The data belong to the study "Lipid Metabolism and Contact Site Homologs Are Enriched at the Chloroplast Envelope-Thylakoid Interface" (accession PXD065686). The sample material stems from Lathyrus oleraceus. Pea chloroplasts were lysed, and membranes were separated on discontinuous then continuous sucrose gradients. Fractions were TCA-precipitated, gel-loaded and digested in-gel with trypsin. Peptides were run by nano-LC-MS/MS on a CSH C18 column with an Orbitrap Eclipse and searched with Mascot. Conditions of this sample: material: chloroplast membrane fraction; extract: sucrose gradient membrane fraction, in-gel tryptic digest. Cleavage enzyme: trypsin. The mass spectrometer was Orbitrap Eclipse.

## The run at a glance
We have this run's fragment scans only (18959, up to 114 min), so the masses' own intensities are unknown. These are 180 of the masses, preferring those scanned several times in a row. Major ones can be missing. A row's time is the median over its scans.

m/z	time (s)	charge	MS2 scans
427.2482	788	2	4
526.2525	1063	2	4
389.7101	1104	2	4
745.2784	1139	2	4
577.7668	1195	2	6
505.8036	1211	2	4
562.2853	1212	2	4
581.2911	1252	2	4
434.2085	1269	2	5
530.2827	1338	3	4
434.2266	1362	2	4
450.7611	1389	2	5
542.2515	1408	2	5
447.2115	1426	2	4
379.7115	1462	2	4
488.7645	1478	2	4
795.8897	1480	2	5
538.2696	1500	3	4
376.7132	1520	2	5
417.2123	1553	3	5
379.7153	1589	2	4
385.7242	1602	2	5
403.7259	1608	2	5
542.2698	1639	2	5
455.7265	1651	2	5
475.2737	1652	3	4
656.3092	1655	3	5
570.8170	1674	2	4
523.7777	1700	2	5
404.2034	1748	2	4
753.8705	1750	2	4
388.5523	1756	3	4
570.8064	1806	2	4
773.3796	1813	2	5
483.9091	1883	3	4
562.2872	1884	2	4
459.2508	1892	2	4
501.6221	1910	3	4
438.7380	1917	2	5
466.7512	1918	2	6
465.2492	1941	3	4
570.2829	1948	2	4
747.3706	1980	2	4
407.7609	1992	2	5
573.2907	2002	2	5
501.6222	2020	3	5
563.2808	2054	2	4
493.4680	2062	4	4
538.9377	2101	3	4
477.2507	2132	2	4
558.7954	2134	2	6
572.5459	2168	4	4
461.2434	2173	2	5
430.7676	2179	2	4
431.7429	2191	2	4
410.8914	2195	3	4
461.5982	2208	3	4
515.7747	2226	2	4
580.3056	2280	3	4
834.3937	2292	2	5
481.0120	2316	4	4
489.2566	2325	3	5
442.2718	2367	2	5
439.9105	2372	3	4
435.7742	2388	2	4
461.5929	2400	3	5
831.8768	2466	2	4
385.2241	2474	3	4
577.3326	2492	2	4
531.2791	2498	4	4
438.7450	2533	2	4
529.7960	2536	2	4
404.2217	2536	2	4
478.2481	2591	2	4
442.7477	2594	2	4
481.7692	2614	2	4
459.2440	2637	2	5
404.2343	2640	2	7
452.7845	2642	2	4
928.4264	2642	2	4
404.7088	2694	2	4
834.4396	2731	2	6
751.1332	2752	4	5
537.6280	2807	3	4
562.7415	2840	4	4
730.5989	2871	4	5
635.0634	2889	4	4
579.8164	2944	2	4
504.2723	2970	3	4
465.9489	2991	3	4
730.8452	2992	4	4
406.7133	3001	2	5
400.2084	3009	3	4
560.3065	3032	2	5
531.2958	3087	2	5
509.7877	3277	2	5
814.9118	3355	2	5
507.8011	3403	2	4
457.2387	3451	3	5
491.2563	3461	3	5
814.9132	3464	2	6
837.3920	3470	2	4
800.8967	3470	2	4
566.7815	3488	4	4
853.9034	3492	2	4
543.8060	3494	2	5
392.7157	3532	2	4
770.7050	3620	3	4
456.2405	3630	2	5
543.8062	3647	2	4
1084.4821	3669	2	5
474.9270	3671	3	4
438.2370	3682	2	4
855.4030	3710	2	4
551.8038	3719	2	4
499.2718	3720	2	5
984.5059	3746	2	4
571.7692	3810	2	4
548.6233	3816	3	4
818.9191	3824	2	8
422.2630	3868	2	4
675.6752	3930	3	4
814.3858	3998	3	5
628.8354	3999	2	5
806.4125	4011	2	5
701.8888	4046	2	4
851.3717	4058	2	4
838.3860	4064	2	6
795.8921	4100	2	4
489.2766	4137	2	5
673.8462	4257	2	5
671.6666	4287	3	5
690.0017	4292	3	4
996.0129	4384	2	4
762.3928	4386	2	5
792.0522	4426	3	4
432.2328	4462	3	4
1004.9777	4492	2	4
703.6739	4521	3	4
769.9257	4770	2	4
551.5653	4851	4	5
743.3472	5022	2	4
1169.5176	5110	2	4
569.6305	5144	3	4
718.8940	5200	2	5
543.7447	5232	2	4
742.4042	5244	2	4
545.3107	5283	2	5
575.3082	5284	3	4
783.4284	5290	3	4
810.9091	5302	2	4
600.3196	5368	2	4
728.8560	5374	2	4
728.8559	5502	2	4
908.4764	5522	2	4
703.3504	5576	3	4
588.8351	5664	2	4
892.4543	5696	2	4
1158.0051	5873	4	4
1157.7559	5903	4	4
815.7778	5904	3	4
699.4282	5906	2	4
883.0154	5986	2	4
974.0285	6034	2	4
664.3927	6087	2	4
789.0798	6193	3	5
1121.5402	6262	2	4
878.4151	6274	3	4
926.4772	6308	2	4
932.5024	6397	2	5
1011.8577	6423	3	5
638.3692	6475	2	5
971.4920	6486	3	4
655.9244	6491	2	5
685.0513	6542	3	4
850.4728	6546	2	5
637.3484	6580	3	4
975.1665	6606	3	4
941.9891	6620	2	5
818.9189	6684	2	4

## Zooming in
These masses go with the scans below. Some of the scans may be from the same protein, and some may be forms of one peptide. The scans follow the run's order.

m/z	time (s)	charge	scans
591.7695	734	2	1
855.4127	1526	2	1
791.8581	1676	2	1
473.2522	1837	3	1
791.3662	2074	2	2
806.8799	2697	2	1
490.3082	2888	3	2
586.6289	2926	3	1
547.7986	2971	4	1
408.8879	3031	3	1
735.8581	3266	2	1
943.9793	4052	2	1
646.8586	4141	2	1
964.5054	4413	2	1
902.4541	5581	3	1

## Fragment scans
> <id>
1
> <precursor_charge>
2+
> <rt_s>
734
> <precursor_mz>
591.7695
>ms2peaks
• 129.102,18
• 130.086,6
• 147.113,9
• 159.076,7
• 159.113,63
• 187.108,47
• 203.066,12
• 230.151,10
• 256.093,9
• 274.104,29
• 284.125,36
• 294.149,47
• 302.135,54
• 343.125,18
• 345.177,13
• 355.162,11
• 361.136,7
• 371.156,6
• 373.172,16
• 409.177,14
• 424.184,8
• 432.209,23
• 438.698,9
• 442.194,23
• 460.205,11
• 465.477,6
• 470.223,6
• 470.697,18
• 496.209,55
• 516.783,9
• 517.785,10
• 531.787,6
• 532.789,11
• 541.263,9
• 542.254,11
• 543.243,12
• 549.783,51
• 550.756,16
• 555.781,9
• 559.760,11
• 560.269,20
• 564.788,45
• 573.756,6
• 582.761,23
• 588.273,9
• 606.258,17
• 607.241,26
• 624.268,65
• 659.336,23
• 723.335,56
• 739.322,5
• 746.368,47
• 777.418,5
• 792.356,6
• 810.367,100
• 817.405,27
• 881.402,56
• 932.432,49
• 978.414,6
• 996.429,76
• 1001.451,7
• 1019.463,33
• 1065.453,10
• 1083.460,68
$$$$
Identified fragments:
| m/z | ion |
|---|---|
| 147.113 | y1 |
| 294.149 | y2 |
| 409.177 | y3 |
| 496.209 | y4 |
| 624.268 | y5 |
| 723.335 | y6 |
| 810.367 | y7 |
| 881.402 | y8 |
| 996.429 | y9 |
| 1083.460 | y10 |
| 187.108 | b2 |
| 302.135 | b3 |
| 373.172 | b4 |
| 460.205 | b5 |
| 129.102 | y1-H2O |
| 130.086 | y1-NH3 |
| 230.151 | y2-CH4SO |
| 560.269 | y5-CH4SO |
| 606.258 | y5-H2O |
| 607.241 | y5-NH3 |
| 659.336 | y6-CH4SO |
| 746.368 | y7-CH4SO |
| 792.356 | y7-H2O |
| 817.405 | y8-CH4SO |
| 932.432 | y9-CH4SO |
| 978.414 | y9-H2O |
| 1019.463 | y10-CH4SO |
| 1065.453 | y10-H2O |
| 284.125 | b3-H2O |
| 355.162 | b4-H2O |
| 442.194 | b5-H2O |
| 541.263 | b6-H2O |
| 159.113 | a2 |
| 345.177 | a4 |
| 432.209 | a5 |
| 582.761 | precursor-H2O(2+) |
| 159.076 | AS internal |
| 203.066 | SD internal |
| 256.093 | SDA-H2O internal |
| 274.104 | SDA internal |
| 361.136 | SDAS internal |
Best hit: VSDASVQSDM[Oxidation]K
Probability correct: 0.99

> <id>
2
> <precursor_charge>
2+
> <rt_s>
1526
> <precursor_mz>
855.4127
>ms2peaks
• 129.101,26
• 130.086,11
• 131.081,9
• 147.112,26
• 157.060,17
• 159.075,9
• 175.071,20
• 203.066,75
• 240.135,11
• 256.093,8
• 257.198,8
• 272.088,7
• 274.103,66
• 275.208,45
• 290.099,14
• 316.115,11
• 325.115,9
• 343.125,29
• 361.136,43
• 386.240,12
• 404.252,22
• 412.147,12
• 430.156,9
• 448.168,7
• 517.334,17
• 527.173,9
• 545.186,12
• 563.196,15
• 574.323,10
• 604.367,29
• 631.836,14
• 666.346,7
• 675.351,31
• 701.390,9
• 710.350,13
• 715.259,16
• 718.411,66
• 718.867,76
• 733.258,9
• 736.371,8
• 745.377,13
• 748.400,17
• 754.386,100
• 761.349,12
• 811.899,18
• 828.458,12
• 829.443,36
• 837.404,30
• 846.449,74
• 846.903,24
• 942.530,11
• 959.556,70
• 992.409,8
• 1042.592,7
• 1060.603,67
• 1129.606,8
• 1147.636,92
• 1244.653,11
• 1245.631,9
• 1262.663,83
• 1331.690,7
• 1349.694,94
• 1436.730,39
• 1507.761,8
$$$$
Identified fragments:
| m/z | ion |
|---|---|
| 147.112 | y1 |
| 275.208 | y2 |
| 404.252 | y3 |
| 517.334 | y4 |
| 604.367 | y5 |
| 718.411 | y6 |
| 959.556 | y8 |
| 1060.603 | y9 |
| 1147.636 | y10 |
| 574.323 | y10(2+) |
| 1262.663 | y11 |
| 631.836 | y11(2+) |
| 1349.694 | y12 |
| 675.351 | y12(2+) |
| 1436.730 | y13 |
| 718.867 | y13(2+) |
| 1507.761 | y14 |
| 754.386 | y14(2+) |
| 811.899 | y15(2+) |
| 203.066 | b2 |
| 274.103 | b3 |
| 361.136 | b4 |
| 448.168 | b5 |
| 563.196 | b6 |
| 129.101 | y1-H2O |
| 130.086 | y1-NH3 |
| 257.198 | y2-H2O |
| 386.240 | y3-H2O |
| 701.390 | y6-NH3 |
| 828.458 | y7-H2O |
| 829.443 | y7-NH3 |
| 942.530 | y8-NH3 |
| 1042.592 | y9-H2O |
| 1244.653 | y11-H2O |
| 1245.631 | y11-NH3 |
| 1331.690 | y12-H2O |
| 666.346 | y12-H2O(2+) |
| 710.350 | y13-NH3(2+) |
| 745.377 | y14-H2O(2+) |
| 256.093 | b3-H2O |
| 343.125 | b4-H2O |
| 430.156 | b5-H2O |
| 545.186 | b6-H2O |
| 733.258 | b8-H2O |
| 175.071 | a2 |
| 846.903 | precursor-NH3(2+) |
| 131.081 | AS-CO internal |
| 159.075 | AS internal |
| 272.088 | SSD-H2O internal |
| 290.099 | SSD internal |
Best hit: SDASSDSTLQNSLEKK
Probability correct: 0.99

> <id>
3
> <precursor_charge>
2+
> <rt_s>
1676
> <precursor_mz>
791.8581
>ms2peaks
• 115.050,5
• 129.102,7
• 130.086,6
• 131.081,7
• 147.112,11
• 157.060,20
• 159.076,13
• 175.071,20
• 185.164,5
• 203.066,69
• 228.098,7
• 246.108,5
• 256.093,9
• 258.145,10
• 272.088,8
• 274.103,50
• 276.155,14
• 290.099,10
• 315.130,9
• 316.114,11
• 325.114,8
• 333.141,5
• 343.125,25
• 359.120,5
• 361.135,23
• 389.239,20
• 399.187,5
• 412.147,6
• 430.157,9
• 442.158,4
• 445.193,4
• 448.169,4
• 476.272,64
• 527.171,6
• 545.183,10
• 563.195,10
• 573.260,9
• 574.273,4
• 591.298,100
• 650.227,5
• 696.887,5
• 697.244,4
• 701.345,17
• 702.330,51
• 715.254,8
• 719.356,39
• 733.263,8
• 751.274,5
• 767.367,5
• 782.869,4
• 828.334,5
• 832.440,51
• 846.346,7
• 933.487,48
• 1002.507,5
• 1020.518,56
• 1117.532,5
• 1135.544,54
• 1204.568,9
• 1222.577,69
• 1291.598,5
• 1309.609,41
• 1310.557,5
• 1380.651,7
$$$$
Against scan 2, this peptide measures about 127.11 Da lighter. The peaks in common include that scan's b2, b3, b4, b5, b6 and y1. Shifted by that mass: scan 2's y6 to 591.298 (y5 here), y8 to 832.440 (y7 here), y9 to 933.487 (y8 here), y10 to 1020.518 (y9 here), y11 to 1135.544 (y10 here).
Identified fragments:
| m/z | ion |
|---|---|
| 147.112 | y1 |
| 276.155 | y2 |
| 389.239 | y3 |
| 476.272 | y4 |
| 591.298 | y5 |
| 719.356 | y6 |
| 832.440 | y7 |
| 933.487 | y8 |
| 1020.518 | y9 |
| 1135.544 | y10 |
| 1222.577 | y11 |
| 1309.609 | y12 |
| 1380.651 | y13 |
| 203.066 | b2 |
| 274.103 | b3 |
| 361.135 | b4 |
| 448.169 | b5 |
| 563.195 | b6 |
| 650.227 | b7 |
| 751.274 | b8 |
| 129.102 | y1-H2O |
| 130.086 | y1-NH3 |
| 258.145 | y2-H2O |
| 574.273 | y5-NH3 |
| 701.345 | y6-H2O |
| 702.330 | y6-NH3 |
| 1002.507 | y9-H2O |
| 1117.532 | y10-H2O |
| 1204.568 | y11-H2O |
| 1291.598 | y12-H2O |
| 256.093 | b3-H2O |
| 343.125 | b4-H2O |
| 430.157 | b5-H2O |
| 545.183 | b6-H2O |
| 733.263 | b8-H2O |
| 846.346 | b9-H2O |
| 175.071 | a2 |
| 246.108 | a3 |
| 333.141 | a4 |
| 131.081 | AS-CO internal |
| 159.076 | AS internal |
| 272.088 | SSD-H2O internal |
| 290.099 | SSD internal |
| 445.193 | N[Deamidated]SLE internal |
Best hit: SDASSDSTLQN[Deamidated]SLEK
Probability correct: 0.99

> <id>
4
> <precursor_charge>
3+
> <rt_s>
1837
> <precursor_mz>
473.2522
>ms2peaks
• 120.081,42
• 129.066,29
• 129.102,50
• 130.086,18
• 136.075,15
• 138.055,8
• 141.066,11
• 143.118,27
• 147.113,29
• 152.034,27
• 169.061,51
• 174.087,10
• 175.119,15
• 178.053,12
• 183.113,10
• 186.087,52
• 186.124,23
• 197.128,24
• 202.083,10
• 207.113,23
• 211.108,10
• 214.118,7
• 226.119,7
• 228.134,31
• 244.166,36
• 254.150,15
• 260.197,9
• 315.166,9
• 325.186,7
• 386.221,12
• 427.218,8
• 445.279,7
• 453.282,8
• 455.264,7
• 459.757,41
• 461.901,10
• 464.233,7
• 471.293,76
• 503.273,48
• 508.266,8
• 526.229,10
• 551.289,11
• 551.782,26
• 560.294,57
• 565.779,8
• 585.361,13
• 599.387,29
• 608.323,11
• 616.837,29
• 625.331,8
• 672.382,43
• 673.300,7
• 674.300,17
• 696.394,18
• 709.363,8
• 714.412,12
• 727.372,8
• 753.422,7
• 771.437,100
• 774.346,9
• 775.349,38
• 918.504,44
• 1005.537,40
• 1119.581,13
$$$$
Identified fragments:
| m/z | ion |
|---|---|
| 147.113 | y1 |
| 260.197 | y2 |
| 471.293 | y5 |
| 599.387 | y6 |
| 714.412 | y7 |
| 771.437 | y8 |
| 386.221 | y8(2+) |
| 918.504 | y9 |
| 459.757 | y9(2+) |
| 1005.537 | y10 |
| 503.273 | y10(2+) |
| 1119.581 | y11 |
| 560.294 | y11(2+) |
| 616.837 | y12(2+) |
| 186.087 | b2 |
| 129.102 | y1-H2O |
| 130.086 | y1-NH3 |
| 753.422 | y8-H2O |
| 551.289 | y11-H2O(2+) |
| 551.782 | y11-NH3(2+) |
| 608.323 | y12-NH3(2+) |
| 169.061 | b2-NH3 |
| 174.087 | NS-CO internal |
| 202.083 | NS internal |
| 228.134 | IN internal |
| 315.166 | INS internal |
| 325.186 | PGGL internal |
| 120.081 | Imm-F |
Best hit: GQINSFGDKPGGLK
Probability correct: 0.99

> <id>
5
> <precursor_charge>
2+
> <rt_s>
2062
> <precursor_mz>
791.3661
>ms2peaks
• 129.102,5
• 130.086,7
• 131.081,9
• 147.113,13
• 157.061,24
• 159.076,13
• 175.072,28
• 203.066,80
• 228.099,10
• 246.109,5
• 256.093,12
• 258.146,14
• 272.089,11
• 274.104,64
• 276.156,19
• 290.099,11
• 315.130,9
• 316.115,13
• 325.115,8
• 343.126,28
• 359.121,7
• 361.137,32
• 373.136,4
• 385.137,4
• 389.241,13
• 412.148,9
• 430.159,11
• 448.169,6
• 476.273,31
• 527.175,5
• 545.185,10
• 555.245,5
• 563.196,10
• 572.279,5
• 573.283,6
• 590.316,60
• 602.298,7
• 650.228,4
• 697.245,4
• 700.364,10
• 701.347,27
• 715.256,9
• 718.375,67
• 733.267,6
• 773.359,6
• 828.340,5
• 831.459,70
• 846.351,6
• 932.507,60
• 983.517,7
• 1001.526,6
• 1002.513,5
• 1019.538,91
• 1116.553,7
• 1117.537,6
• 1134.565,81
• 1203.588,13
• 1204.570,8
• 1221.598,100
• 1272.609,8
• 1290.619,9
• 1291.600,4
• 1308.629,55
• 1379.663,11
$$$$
Compared with scan 3, the neutral mass is about 0.98 Da lighter. Recurring here: scan 3's b4, b5, b6, b7, y1, y2, y3 and y4. Moved by the same mass: that scan's y5 to 590.316, y6 to 718.375, y7 to 831.459, y8 to 932.507, y9 to 1019.538.
Identified fragments:
| m/z | ion |
|---|---|
| 147.113 | y1 |
| 276.156 | y2 |
| 389.241 | y3 |
| 476.273 | y4 |
| 590.316 | y5 |
| 718.375 | y6 |
| 831.459 | y7 |
| 932.507 | y8 |
| 1019.538 | y9 |
| 1134.565 | y10 |
| 1221.598 | y11 |
| 1308.629 | y12 |
| 1379.663 | y13 |
| 203.066 | b2 |
| 274.104 | b3 |
| 361.137 | b4 |
| 448.169 | b5 |
| 563.196 | b6 |
| 650.228 | b7 |
| 129.102 | y1-H2O |
| 130.086 | y1-NH3 |
| 258.146 | y2-H2O |
| 700.364 | y6-H2O |
| 701.347 | y6-NH3 |
| 1001.526 | y9-H2O |
| 1002.513 | y9-NH3 |
| 1116.553 | y10-H2O |
| 1117.537 | y10-NH3 |
| 1203.588 | y11-H2O |
| 1204.570 | y11-NH3 |
| 602.298 | y11-H2O(2+) |
| 1290.619 | y12-H2O |
| 1291.600 | y12-NH3 |
| 256.093 | b3-H2O |
| 343.126 | b4-H2O |
| 430.159 | b5-H2O |
| 545.185 | b6-H2O |
| 733.267 | b8-H2O |
| 846.351 | b9-H2O |
| 175.072 | a2 |
| 246.109 | a3 |
| 131.081 | AS-CO internal |
| 159.076 | AS internal |
| 272.089 | SSD-H2O internal |
| 290.099 | SSD internal |
Best hit: SDASSDSTLQNSLEK
Probability correct: 0.99

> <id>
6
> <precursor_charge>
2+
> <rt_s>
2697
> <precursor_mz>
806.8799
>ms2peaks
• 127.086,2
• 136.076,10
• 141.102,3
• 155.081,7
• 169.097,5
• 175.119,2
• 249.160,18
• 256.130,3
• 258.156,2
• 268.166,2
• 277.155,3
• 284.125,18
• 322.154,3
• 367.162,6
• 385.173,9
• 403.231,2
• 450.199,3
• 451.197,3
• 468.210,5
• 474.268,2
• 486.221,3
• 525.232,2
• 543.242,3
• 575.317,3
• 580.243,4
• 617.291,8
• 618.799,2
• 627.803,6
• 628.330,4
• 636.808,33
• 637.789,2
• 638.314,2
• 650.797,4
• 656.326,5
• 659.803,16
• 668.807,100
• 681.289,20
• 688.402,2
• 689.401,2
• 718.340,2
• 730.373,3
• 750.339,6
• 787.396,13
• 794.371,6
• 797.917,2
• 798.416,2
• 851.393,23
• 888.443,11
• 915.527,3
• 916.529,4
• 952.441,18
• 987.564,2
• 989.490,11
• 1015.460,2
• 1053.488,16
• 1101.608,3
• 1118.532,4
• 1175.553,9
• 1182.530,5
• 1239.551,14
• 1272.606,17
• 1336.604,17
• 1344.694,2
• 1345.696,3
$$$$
Identified fragments:
| m/z | ion |
|---|---|
| 175.119 | y1 |
| 322.154 | y2 |
| 451.197 | y3 |
| 580.243 | y4 |
| 681.289 | y5 |
| 794.371 | y6 |
| 851.393 | y7 |
| 952.441 | y8 |
| 1053.488 | y9 |
| 1182.530 | y10 |
| 1239.551 | y11 |
| 1336.604 | y12 |
| 668.807 | y12(2+) |
| 750.339 | y13(2+) |
| 277.155 | b2 |
| 258.156 | y2-CH4SO |
| 617.291 | y5-CH4SO |
| 730.373 | y6-CH4SO |
| 787.396 | y7-CH4SO |
| 888.443 | y8-CH4SO |
| 468.210 | y8-NH3(2+) |
| 989.490 | y9-CH4SO |
| 1118.532 | y10-CH4SO |
| 1175.553 | y11-CH4SO |
| 1272.606 | y12-CH4SO |
| 636.808 | y12-CH4SO(2+) |
| 659.803 | y12-H2O(2+) |
| 718.340 | y13-CH4SO(2+) |
| 249.160 | a2 |
| 127.086 | PG-CO internal |
| 155.081 | PG internal |
| 284.125 | PGE internal |
| 385.173 | PGET internal |
| 486.221 | PGETT internal |
| 543.242 | PGETTG internal |
| 136.076 | Imm-Y |
Best hit: LYPGETTGITEEM[Oxidation]R
Probability correct: 0.99

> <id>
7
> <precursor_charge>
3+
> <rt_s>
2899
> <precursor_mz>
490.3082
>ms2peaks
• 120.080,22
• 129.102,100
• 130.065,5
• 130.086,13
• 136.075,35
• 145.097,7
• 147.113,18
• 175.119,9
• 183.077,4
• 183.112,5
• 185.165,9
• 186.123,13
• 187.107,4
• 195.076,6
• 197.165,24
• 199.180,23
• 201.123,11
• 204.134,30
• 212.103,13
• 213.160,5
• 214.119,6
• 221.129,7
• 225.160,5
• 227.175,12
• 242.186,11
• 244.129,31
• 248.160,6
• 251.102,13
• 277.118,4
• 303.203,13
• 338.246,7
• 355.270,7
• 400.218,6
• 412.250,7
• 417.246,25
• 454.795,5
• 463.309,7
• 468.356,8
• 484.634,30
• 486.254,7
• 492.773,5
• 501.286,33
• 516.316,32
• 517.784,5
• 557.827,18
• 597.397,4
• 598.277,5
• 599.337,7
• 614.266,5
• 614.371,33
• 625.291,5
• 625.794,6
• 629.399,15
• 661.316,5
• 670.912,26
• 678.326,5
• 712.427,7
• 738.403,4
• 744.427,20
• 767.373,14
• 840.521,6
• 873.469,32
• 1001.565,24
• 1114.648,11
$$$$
Identified fragments:
| m/z | ion |
|---|---|
| 147.113 | y1 |
| 204.134 | y2 |
| 303.203 | y3 |
| 417.246 | y4 |
| 516.316 | y5 |
| 629.399 | y6 |
| 744.427 | y7 |
| 873.469 | y8 |
| 1001.565 | y9 |
| 501.286 | y9(2+) |
| 1114.648 | y10 |
| 557.827 | y10(2+) |
| 614.371 | y11(2+) |
| 670.912 | y12(2+) |
| 242.186 | b2 |
| 355.270 | b3 |
| 468.356 | b4 |
| 840.521 | b7 |
| 129.102 | y1-H2O |
| 130.086 | y1-NH3 |
| 186.123 | y2-H2O |
| 187.107 | y2-NH3 |
| 400.218 | y4-NH3 |
| 492.773 | y9-NH3(2+) |
| 225.160 | b2-NH3 |
| 338.246 | b3-NH3 |
| 412.250 | b7-NH3(2+) |
| 484.634 | precursor-NH3(3+) |
| 185.165 | IV-CO internal |
| 199.180 | II-CO internal |
| 213.160 | IV internal |
| 214.119 | VN internal |
| 227.175 | II internal |
| 486.254 | LKED internal |
Best hit: KIILKEDIVNVGK
Probability correct: 0.99

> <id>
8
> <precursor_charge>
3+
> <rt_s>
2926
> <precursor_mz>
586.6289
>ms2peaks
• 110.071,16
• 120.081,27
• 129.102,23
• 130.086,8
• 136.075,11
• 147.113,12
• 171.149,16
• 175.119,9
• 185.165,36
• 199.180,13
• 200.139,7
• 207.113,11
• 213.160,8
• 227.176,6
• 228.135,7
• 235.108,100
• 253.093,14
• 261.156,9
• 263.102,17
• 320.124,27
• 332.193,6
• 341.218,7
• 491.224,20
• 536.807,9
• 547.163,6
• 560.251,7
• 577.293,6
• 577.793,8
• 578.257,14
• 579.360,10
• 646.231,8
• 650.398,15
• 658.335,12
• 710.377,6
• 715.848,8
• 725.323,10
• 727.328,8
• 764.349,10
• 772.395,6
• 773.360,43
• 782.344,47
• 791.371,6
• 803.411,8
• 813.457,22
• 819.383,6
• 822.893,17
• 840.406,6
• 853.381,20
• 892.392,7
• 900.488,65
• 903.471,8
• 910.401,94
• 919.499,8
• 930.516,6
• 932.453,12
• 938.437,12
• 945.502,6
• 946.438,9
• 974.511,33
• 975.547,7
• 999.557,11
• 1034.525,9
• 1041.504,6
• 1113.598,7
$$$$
Identified fragments:
| m/z | ion |
|---|---|
| 147.113 | y1 |
| 579.360 | y4 |
| 650.398 | y5 |
| 813.457 | y6 |
| 900.488 | y7 |
| 999.557 | y8 |
| 1113.598 | y9 |
| 658.335 | y11(2+) |
| 715.848 | y12(2+) |
| 773.360 | y13(2+) |
| 822.893 | y14(2+) |
| 213.160 | b2 |
| 129.102 | y1-H2O |
| 130.086 | y1-NH3 |
| 200.139 | y3-NH3(2+) |
| 764.349 | y13-H2O(2+) |
| 185.165 | a2 |
| 136.075 | Imm-Y |
Best hit: IVDDSDNVSYAYLRK
Probability correct: 0.99

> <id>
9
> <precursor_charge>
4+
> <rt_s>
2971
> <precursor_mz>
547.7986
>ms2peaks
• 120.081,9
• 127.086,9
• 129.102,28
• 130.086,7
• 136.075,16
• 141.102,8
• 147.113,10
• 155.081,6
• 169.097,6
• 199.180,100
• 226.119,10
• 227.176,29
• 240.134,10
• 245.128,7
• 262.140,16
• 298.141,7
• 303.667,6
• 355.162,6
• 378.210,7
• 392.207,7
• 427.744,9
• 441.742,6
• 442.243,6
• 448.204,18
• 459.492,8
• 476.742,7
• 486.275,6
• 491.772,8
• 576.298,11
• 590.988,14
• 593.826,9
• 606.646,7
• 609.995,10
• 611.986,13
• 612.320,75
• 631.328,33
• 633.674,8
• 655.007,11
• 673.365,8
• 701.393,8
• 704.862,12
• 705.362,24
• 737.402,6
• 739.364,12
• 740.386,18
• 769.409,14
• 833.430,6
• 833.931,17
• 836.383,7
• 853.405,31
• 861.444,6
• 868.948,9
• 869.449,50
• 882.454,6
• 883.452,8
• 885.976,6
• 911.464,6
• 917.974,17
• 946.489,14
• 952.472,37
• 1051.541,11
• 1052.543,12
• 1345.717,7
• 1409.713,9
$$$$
Identified fragments:
| m/z | ion |
|---|---|
| 147.113 | y1 |
| 262.140 | y2 |
| 448.204 | y4 |
| 576.298 | y5 |
| 739.364 | y6 |
| 853.405 | y7 |
| 952.472 | y8 |
| 476.742 | y8(2+) |
| 1051.541 | y9 |
| 704.862 | y12(2+) |
| 833.430 | y14(2+) |
| 868.948 | y15(2+) |
| 611.986 | y16(3+) |
| 227.176 | b2 |
| 129.102 | y1-H2O |
| 130.086 | y1-NH3 |
| 836.383 | y7-NH3 |
| 199.180 | a2 |
| 226.119 | AGP internal |
| 298.141 | PAE internal |
| 355.162 | GPAE internal |
| 486.275 | KPM[Oxidation]I internal |
| 136.075 | Imm-Y |
| 1052.543 | y9+i |
Best hit: IIAGPAEKPM[Oxidation]IVVNYKGEDK
Probability correct: 0.99

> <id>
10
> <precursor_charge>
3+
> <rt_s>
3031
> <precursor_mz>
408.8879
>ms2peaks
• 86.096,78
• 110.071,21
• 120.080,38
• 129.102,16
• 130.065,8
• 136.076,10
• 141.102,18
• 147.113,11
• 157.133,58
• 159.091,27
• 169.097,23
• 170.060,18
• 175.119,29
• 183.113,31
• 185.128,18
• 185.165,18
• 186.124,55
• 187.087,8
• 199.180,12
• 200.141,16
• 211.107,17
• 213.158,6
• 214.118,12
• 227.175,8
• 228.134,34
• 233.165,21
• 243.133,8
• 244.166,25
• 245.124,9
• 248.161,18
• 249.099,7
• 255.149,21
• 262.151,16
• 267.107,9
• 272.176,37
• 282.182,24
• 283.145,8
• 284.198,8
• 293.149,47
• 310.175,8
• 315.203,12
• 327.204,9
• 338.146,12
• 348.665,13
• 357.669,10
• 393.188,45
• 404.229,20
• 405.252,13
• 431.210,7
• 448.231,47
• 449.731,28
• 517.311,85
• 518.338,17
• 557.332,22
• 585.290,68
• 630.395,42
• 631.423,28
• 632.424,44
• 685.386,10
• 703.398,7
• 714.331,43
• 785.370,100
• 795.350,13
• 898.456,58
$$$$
Identified fragments:
| m/z | ion |
|---|---|
| 175.119 | y1 |
| 262.151 | y2 |
| 448.231 | y3 |
| 585.290 | y4 |
| 293.149 | y4(2+) |
| 714.331 | y5 |
| 357.669 | y5(2+) |
| 785.370 | y6 |
| 393.188 | y6(2+) |
| 898.456 | y7 |
| 449.731 | y7(2+) |
| 228.134 | b2 |
| 327.204 | b3 |
| 245.124 | y2-NH3 |
| 348.665 | y5-H2O(2+) |
| 211.107 | b2-NH3 |
| 310.175 | b3-NH3 |
| 200.141 | a2 |
| 157.133 | LA-CO internal |
| 185.128 | LA internal |
| 185.165 | VL-CO internal |
| 186.124 | NV-CO internal |
| 213.158 | VL internal |
| 214.118 | NV internal |
| 249.099 | EH-H2O internal |
| 267.107 | EH internal |
| 284.198 | VLA internal |
| 338.146 | AEH internal |
| 86.096 | Imm-L/I |
| 110.071 | Imm-H |
| 159.091 | Imm-W |
Best hit: LNVLAEHWSR
Probability correct: 0.99

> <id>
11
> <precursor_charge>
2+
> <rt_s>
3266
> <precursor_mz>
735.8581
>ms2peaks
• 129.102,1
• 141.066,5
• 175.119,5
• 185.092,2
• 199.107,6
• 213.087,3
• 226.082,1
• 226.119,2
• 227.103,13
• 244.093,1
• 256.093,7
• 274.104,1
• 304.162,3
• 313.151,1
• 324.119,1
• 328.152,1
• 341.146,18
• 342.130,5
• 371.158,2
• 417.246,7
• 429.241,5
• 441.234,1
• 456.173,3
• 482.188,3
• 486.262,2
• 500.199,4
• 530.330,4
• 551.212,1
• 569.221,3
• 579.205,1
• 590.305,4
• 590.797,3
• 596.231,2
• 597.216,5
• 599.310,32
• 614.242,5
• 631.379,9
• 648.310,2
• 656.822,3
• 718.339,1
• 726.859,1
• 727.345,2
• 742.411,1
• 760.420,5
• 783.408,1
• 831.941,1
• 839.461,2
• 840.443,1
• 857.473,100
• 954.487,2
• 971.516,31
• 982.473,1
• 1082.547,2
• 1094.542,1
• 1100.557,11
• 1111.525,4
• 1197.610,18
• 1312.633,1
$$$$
Identified fragments:
| m/z | ion |
|---|---|
| 175.119 | y1 |
| 304.162 | y2 |
| 417.246 | y3 |
| 530.330 | y4 |
| 631.379 | y5 |
| 760.420 | y6 |
| 857.473 | y7 |
| 429.241 | y7(2+) |
| 971.516 | y8 |
| 486.262 | y8(2+) |
| 1100.557 | y9 |
| 1197.610 | y10 |
| 599.310 | y10(2+) |
| 1312.633 | y11 |
| 656.822 | y11(2+) |
| 274.104 | b3 |
| 371.158 | b4 |
| 500.199 | b5 |
| 614.242 | b6 |
| 742.411 | y6-H2O |
| 839.461 | y7-H2O |
| 840.443 | y7-NH3 |
| 954.487 | y8-NH3 |
| 1082.547 | y9-H2O |
| 590.305 | y10-H2O(2+) |
| 590.797 | y10-NH3(2+) |
| 648.310 | y11-NH3(2+) |
| 141.066 | b2-H2O |
| 256.093 | b3-H2O |
| 482.188 | b5-H2O |
| 596.231 | b6-H2O |
| 597.216 | b6-NH3 |
| 726.859 | precursor-H2O(2+) |
| 727.345 | precursor-NH3(2+) |
| 185.092 | DP-CO internal |
| 199.107 | PE-CO internal |
| 213.087 | DP internal |
| 226.082 | EN-H2O internal |
| 227.103 | PE internal |
| 244.093 | EN internal |
| 324.119 | DPE-H2O internal |
| 328.152 | PET internal |
| 341.146 | PEN internal |
| 342.130 | DPE internal |
| 441.234 | PETI internal |
| 456.173 | DPEN internal |
Best hit: GTDPENPETIIER
Probability correct: 0.99

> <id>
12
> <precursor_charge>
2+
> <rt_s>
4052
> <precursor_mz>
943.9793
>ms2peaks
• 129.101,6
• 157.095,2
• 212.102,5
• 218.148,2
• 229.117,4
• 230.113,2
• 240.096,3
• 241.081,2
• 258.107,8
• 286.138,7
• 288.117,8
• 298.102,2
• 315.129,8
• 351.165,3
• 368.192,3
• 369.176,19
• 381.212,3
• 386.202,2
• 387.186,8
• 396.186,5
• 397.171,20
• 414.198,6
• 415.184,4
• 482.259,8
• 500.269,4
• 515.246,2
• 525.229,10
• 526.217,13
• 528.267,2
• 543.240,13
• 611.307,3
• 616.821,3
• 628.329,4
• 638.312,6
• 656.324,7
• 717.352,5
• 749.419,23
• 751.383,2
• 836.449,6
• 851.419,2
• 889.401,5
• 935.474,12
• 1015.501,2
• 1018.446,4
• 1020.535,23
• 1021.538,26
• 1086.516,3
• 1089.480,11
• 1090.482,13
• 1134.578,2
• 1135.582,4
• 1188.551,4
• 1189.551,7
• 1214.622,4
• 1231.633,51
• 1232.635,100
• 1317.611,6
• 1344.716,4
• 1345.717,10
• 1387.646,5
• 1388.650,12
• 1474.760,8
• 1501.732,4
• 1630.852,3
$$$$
Identified fragments:
| m/z | ion |
|---|---|
| 218.148 | y2 |
| 381.212 | y3 |
| 482.259 | y4 |
| 749.419 | y7 |
| 836.449 | y8 |
| 1020.535 | y10 |
| 1134.578 | y11 |
| 1231.633 | y12 |
| 1344.716 | y13 |
| 258.107 | b2 |
| 315.129 | b3 |
| 414.198 | b4 |
| 543.240 | b5 |
| 656.324 | b6 |
| 129.101 | y1-H2O |
| 240.096 | b2-H2O |
| 241.081 | b2-NH3 |
| 298.102 | b3-NH3 |
| 396.186 | b4-H2O |
| 397.171 | b4-NH3 |
| 525.229 | b5-H2O |
| 526.217 | b5-NH3 |
| 638.312 | b6-H2O |
| 230.113 | a2 |
| 386.202 | a4 |
| 515.246 | a5 |
| 628.329 | a6 |
| 157.095 | GV internal |
| 212.102 | PN internal |
| 229.117 | VE internal |
| 286.138 | EGV internal |
| 369.176 | PSSP internal |
| 415.184 | EGVE internal |
| 1021.538 | y10+i |
Best hit: QEGVEIPNPSSPGITYAK
Probability correct: 0.99

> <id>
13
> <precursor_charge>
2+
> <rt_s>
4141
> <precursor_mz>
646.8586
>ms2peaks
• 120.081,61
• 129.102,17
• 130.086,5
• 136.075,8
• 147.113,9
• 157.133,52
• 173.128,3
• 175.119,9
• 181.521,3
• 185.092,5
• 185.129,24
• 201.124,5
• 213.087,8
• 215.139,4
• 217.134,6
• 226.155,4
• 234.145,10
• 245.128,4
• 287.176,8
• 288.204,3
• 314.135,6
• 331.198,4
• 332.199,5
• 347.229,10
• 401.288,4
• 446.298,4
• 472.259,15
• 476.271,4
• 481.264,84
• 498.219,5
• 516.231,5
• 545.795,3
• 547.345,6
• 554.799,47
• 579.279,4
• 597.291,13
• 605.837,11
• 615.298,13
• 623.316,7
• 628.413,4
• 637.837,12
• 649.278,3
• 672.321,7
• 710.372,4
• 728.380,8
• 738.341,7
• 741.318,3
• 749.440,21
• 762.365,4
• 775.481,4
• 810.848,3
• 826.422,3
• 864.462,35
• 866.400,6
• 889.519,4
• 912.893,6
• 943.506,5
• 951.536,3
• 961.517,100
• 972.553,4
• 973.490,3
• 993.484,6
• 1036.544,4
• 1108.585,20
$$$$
Identified fragments:
| m/z | ion |
|---|---|
| 147.113 | y1 |
| 234.145 | y2 |
| 347.229 | y3 |
| 446.298 | y4 |
| 547.345 | y5 |
| 749.440 | y7 |
| 864.462 | y8 |
| 961.517 | y9 |
| 481.264 | y9(2+) |
| 1108.585 | y10 |
| 554.799 | y10(2+) |
| 185.129 | b2 |
| 332.199 | b3 |
| 129.102 | y1-H2O |
| 130.086 | y1-NH3 |
| 943.506 | y9-H2O |
| 472.259 | y9-H2O(2+) |
| 545.795 | y10-H2O(2+) |
| 157.133 | a2 |
| 173.128 | TV-CO internal |
| 185.092 | PD-CO internal |
| 201.124 | TV internal |
| 213.087 | PD internal |
| 217.134 | FP-CO internal |
| 245.128 | FP internal |
| 314.135 | PDT internal |
| 516.231 | PDTTT internal |
| 615.298 | PDTTTV internal |
| 120.081 | Imm-F |
Best hit: AIFPDTTTVISK
Probability correct: 0.99

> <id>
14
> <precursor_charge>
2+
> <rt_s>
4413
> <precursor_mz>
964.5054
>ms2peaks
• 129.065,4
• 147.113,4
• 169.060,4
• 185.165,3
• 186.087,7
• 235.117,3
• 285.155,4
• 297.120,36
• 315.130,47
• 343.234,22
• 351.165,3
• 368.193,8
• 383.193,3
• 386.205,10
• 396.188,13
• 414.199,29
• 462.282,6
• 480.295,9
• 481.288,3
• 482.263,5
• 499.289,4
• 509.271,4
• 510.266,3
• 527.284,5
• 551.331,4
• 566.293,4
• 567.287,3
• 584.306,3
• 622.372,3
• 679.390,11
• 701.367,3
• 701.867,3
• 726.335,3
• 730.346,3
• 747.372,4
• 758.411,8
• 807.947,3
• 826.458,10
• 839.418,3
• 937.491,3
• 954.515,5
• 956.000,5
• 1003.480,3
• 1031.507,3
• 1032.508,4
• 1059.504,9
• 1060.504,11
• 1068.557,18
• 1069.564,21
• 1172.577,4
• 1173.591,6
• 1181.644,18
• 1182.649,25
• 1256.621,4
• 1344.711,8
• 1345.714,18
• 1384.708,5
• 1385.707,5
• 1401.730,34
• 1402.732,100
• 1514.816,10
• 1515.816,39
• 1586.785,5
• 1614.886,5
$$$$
Identified fragments:
| m/z | ion |
|---|---|
| 147.113 | y1 |
| 343.234 | y3 |
| 480.295 | y4 |
| 551.331 | y5 |
| 622.372 | y6 |
| 679.390 | y7 |
| 826.458 | y8 |
| 954.515 | y9 |
| 1068.557 | y10 |
| 1181.644 | y11 |
| 1344.711 | y12 |
| 1401.730 | y13 |
| 701.367 | y13(2+) |
| 1514.816 | y14 |
| 315.130 | b3 |
| 414.199 | b4 |
| 527.284 | b5 |
| 584.306 | b6 |
| 747.372 | b7 |
| 462.282 | y4-H2O |
| 937.491 | y9-NH3 |
| 1384.708 | y13-NH3 |
| 169.060 | b2-H2O |
| 297.120 | b3-H2O |
| 396.188 | b4-H2O |
| 509.271 | b5-H2O |
| 566.293 | b6-H2O |
| 730.346 | b7-NH3 |
| 386.205 | a4 |
| 499.289 | a5 |
| 956.000 | precursor-NH3(2+) |
| 129.065 | GA internal |
| 186.087 | GQ internal |
| 235.117 | HP internal |
| 285.155 | GQV internal |
| 701.867 | y13(2+)+i |
| 1069.564 | y10+i |
| 1182.649 | y11+i |
| 1385.707 | y13-NH3+i |
Best hit: EGQVIGYLNQFGAAHPVK
Probability correct: 0.99

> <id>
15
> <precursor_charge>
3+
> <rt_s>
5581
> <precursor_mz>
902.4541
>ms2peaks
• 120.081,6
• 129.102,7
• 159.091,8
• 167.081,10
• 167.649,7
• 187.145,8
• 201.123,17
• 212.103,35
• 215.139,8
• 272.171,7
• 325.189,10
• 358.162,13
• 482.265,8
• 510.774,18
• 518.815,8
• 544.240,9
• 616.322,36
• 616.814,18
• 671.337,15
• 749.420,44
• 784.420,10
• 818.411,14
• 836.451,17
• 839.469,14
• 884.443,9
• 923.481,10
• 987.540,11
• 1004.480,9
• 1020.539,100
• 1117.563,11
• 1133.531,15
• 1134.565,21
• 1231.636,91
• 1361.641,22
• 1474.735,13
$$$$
Relative to scan 12, this peptide measures about 818.40 Da heavier. The peaks in common include that scan's y4, y7, y8, y10 and y12. Shifted by that mass: that scan's b3 to 1133.531 (b9 here), b5 to 1361.641 (b11 here), b6 to 1474.735 (b12 here).
Identified fragments:
| m/z | ion |
|---|---|
| 482.265 | y4 |
| 749.420 | y7 |
| 836.451 | y8 |
| 923.481 | y9 |
| 1020.539 | y10 |
| 510.774 | y10(2+) |
| 1231.636 | y12 |
| 616.322 | y12(2+) |
| 358.162 | b3 |
| 544.240 | b4 |
| 1133.531 | b9 |
| 1361.641 | b11 |
| 1474.735 | b12 |
| 129.102 | y1-H2O |
| 1117.563 | y11-NH3 |
| 201.123 | a2 |
| 187.145 | IT-CO internal |
| 212.103 | PN internal |
| 215.139 | IT internal |
| 325.189 | IPN internal |
| 120.081 | Imm-F |
| 159.091 | Imm-W |
Best hit: DLEWFKQEGVEIPNPSSPGITYAK
Probability correct: 0.90

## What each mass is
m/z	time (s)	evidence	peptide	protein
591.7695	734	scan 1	VSDASVQSDM[Oxidation]K	Mediator of RNA polymerase II transcription subunit 37c (A0A9D4XTA7)
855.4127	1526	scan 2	SDASSDSTLQNSLEKK	Lipoyl-binding domain-containing protein (A0A9D5ADS7)
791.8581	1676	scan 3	SDASSDSTLQN[Deamidated]SLEK	Lipoyl-binding domain-containing protein (A0A9D5ADS7)
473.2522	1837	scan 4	GQINSFGDKPGGLK	Elongation factor G, chloroplastic (A0A9D4XAI7)
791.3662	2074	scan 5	SDASSDSTLQNSLEK	Lipoyl-binding domain-containing protein (A0A9D5ADS7)
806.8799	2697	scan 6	LYPGETTGITEEM[Oxidation]R	Inactive heme oxygenase 2 (A0A9D4W1Y8)
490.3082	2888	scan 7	KIILKEDIVNVGK	RPL9
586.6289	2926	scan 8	IVDDSDNVSYAYLRK	Inactive heme oxygenase 2 (A0A9D4W1Y8)
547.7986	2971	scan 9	IIAGPAEKPM[Oxidation]IVVNYKGEDK	Mediator of RNA polymerase II transcription subunit 37c (A0A9D4XTA7)
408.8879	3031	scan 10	LNVLAEHWSR	Inactive heme oxygenase 2 (A0A9D4W1Y8)
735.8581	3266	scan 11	GTDPENPETIIER	Elongation factor G, chloroplastic (A0A9D4XAI7)
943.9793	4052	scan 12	QEGVEIPNPSSPGITYAK	Inactive heme oxygenase 2 (A0A9D4W1Y8)
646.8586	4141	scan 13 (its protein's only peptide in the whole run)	AIFPDTTTVISK	PIFI-like Ig-like domain-containing protein (A0A9D4VZM2) (rests on one peptide)
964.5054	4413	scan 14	EGQVIGYLNQFGAAHPVK	Lipoyl-binding domain-containing protein (A0A9D5ADS7)
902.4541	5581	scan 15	DLEWFKQEGVEIPNPSSPGITYAK	Inactive heme oxygenase 2 (A0A9D4W1Y8)

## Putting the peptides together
- Scans 1 and 9: 2 peptides of Mediator of RNA polymerase II transcription subunit 37c (KIW84_031828, A0A9D4XTA7). These scans cover residues 81-91 and 97-116 of its 649 residues.
- Scans 2, 3, 5 and 14: 3 peptides of Lipoyl-binding domain-containing protein (KIW84_053832, A0A9D5ADS7). These scans cover residues 89-104 and 248-265 of its 300 residues.
- Scans 4 and 11: 2 peptides of Elongation factor G, chloroplastic (KIW84_042149, A0A9D4XAI7). These scans cover residues 372-384 and 711-724 of its 779 residues.
- Scans 6, 8, 10, 12 and 15: 5 peptides of Inactive heme oxygenase 2 (KIW84_060302, A0A9D4W1Y8). These scans cover residues 66-79, 138-152, 164-187 and 252-261 of its 287 residues.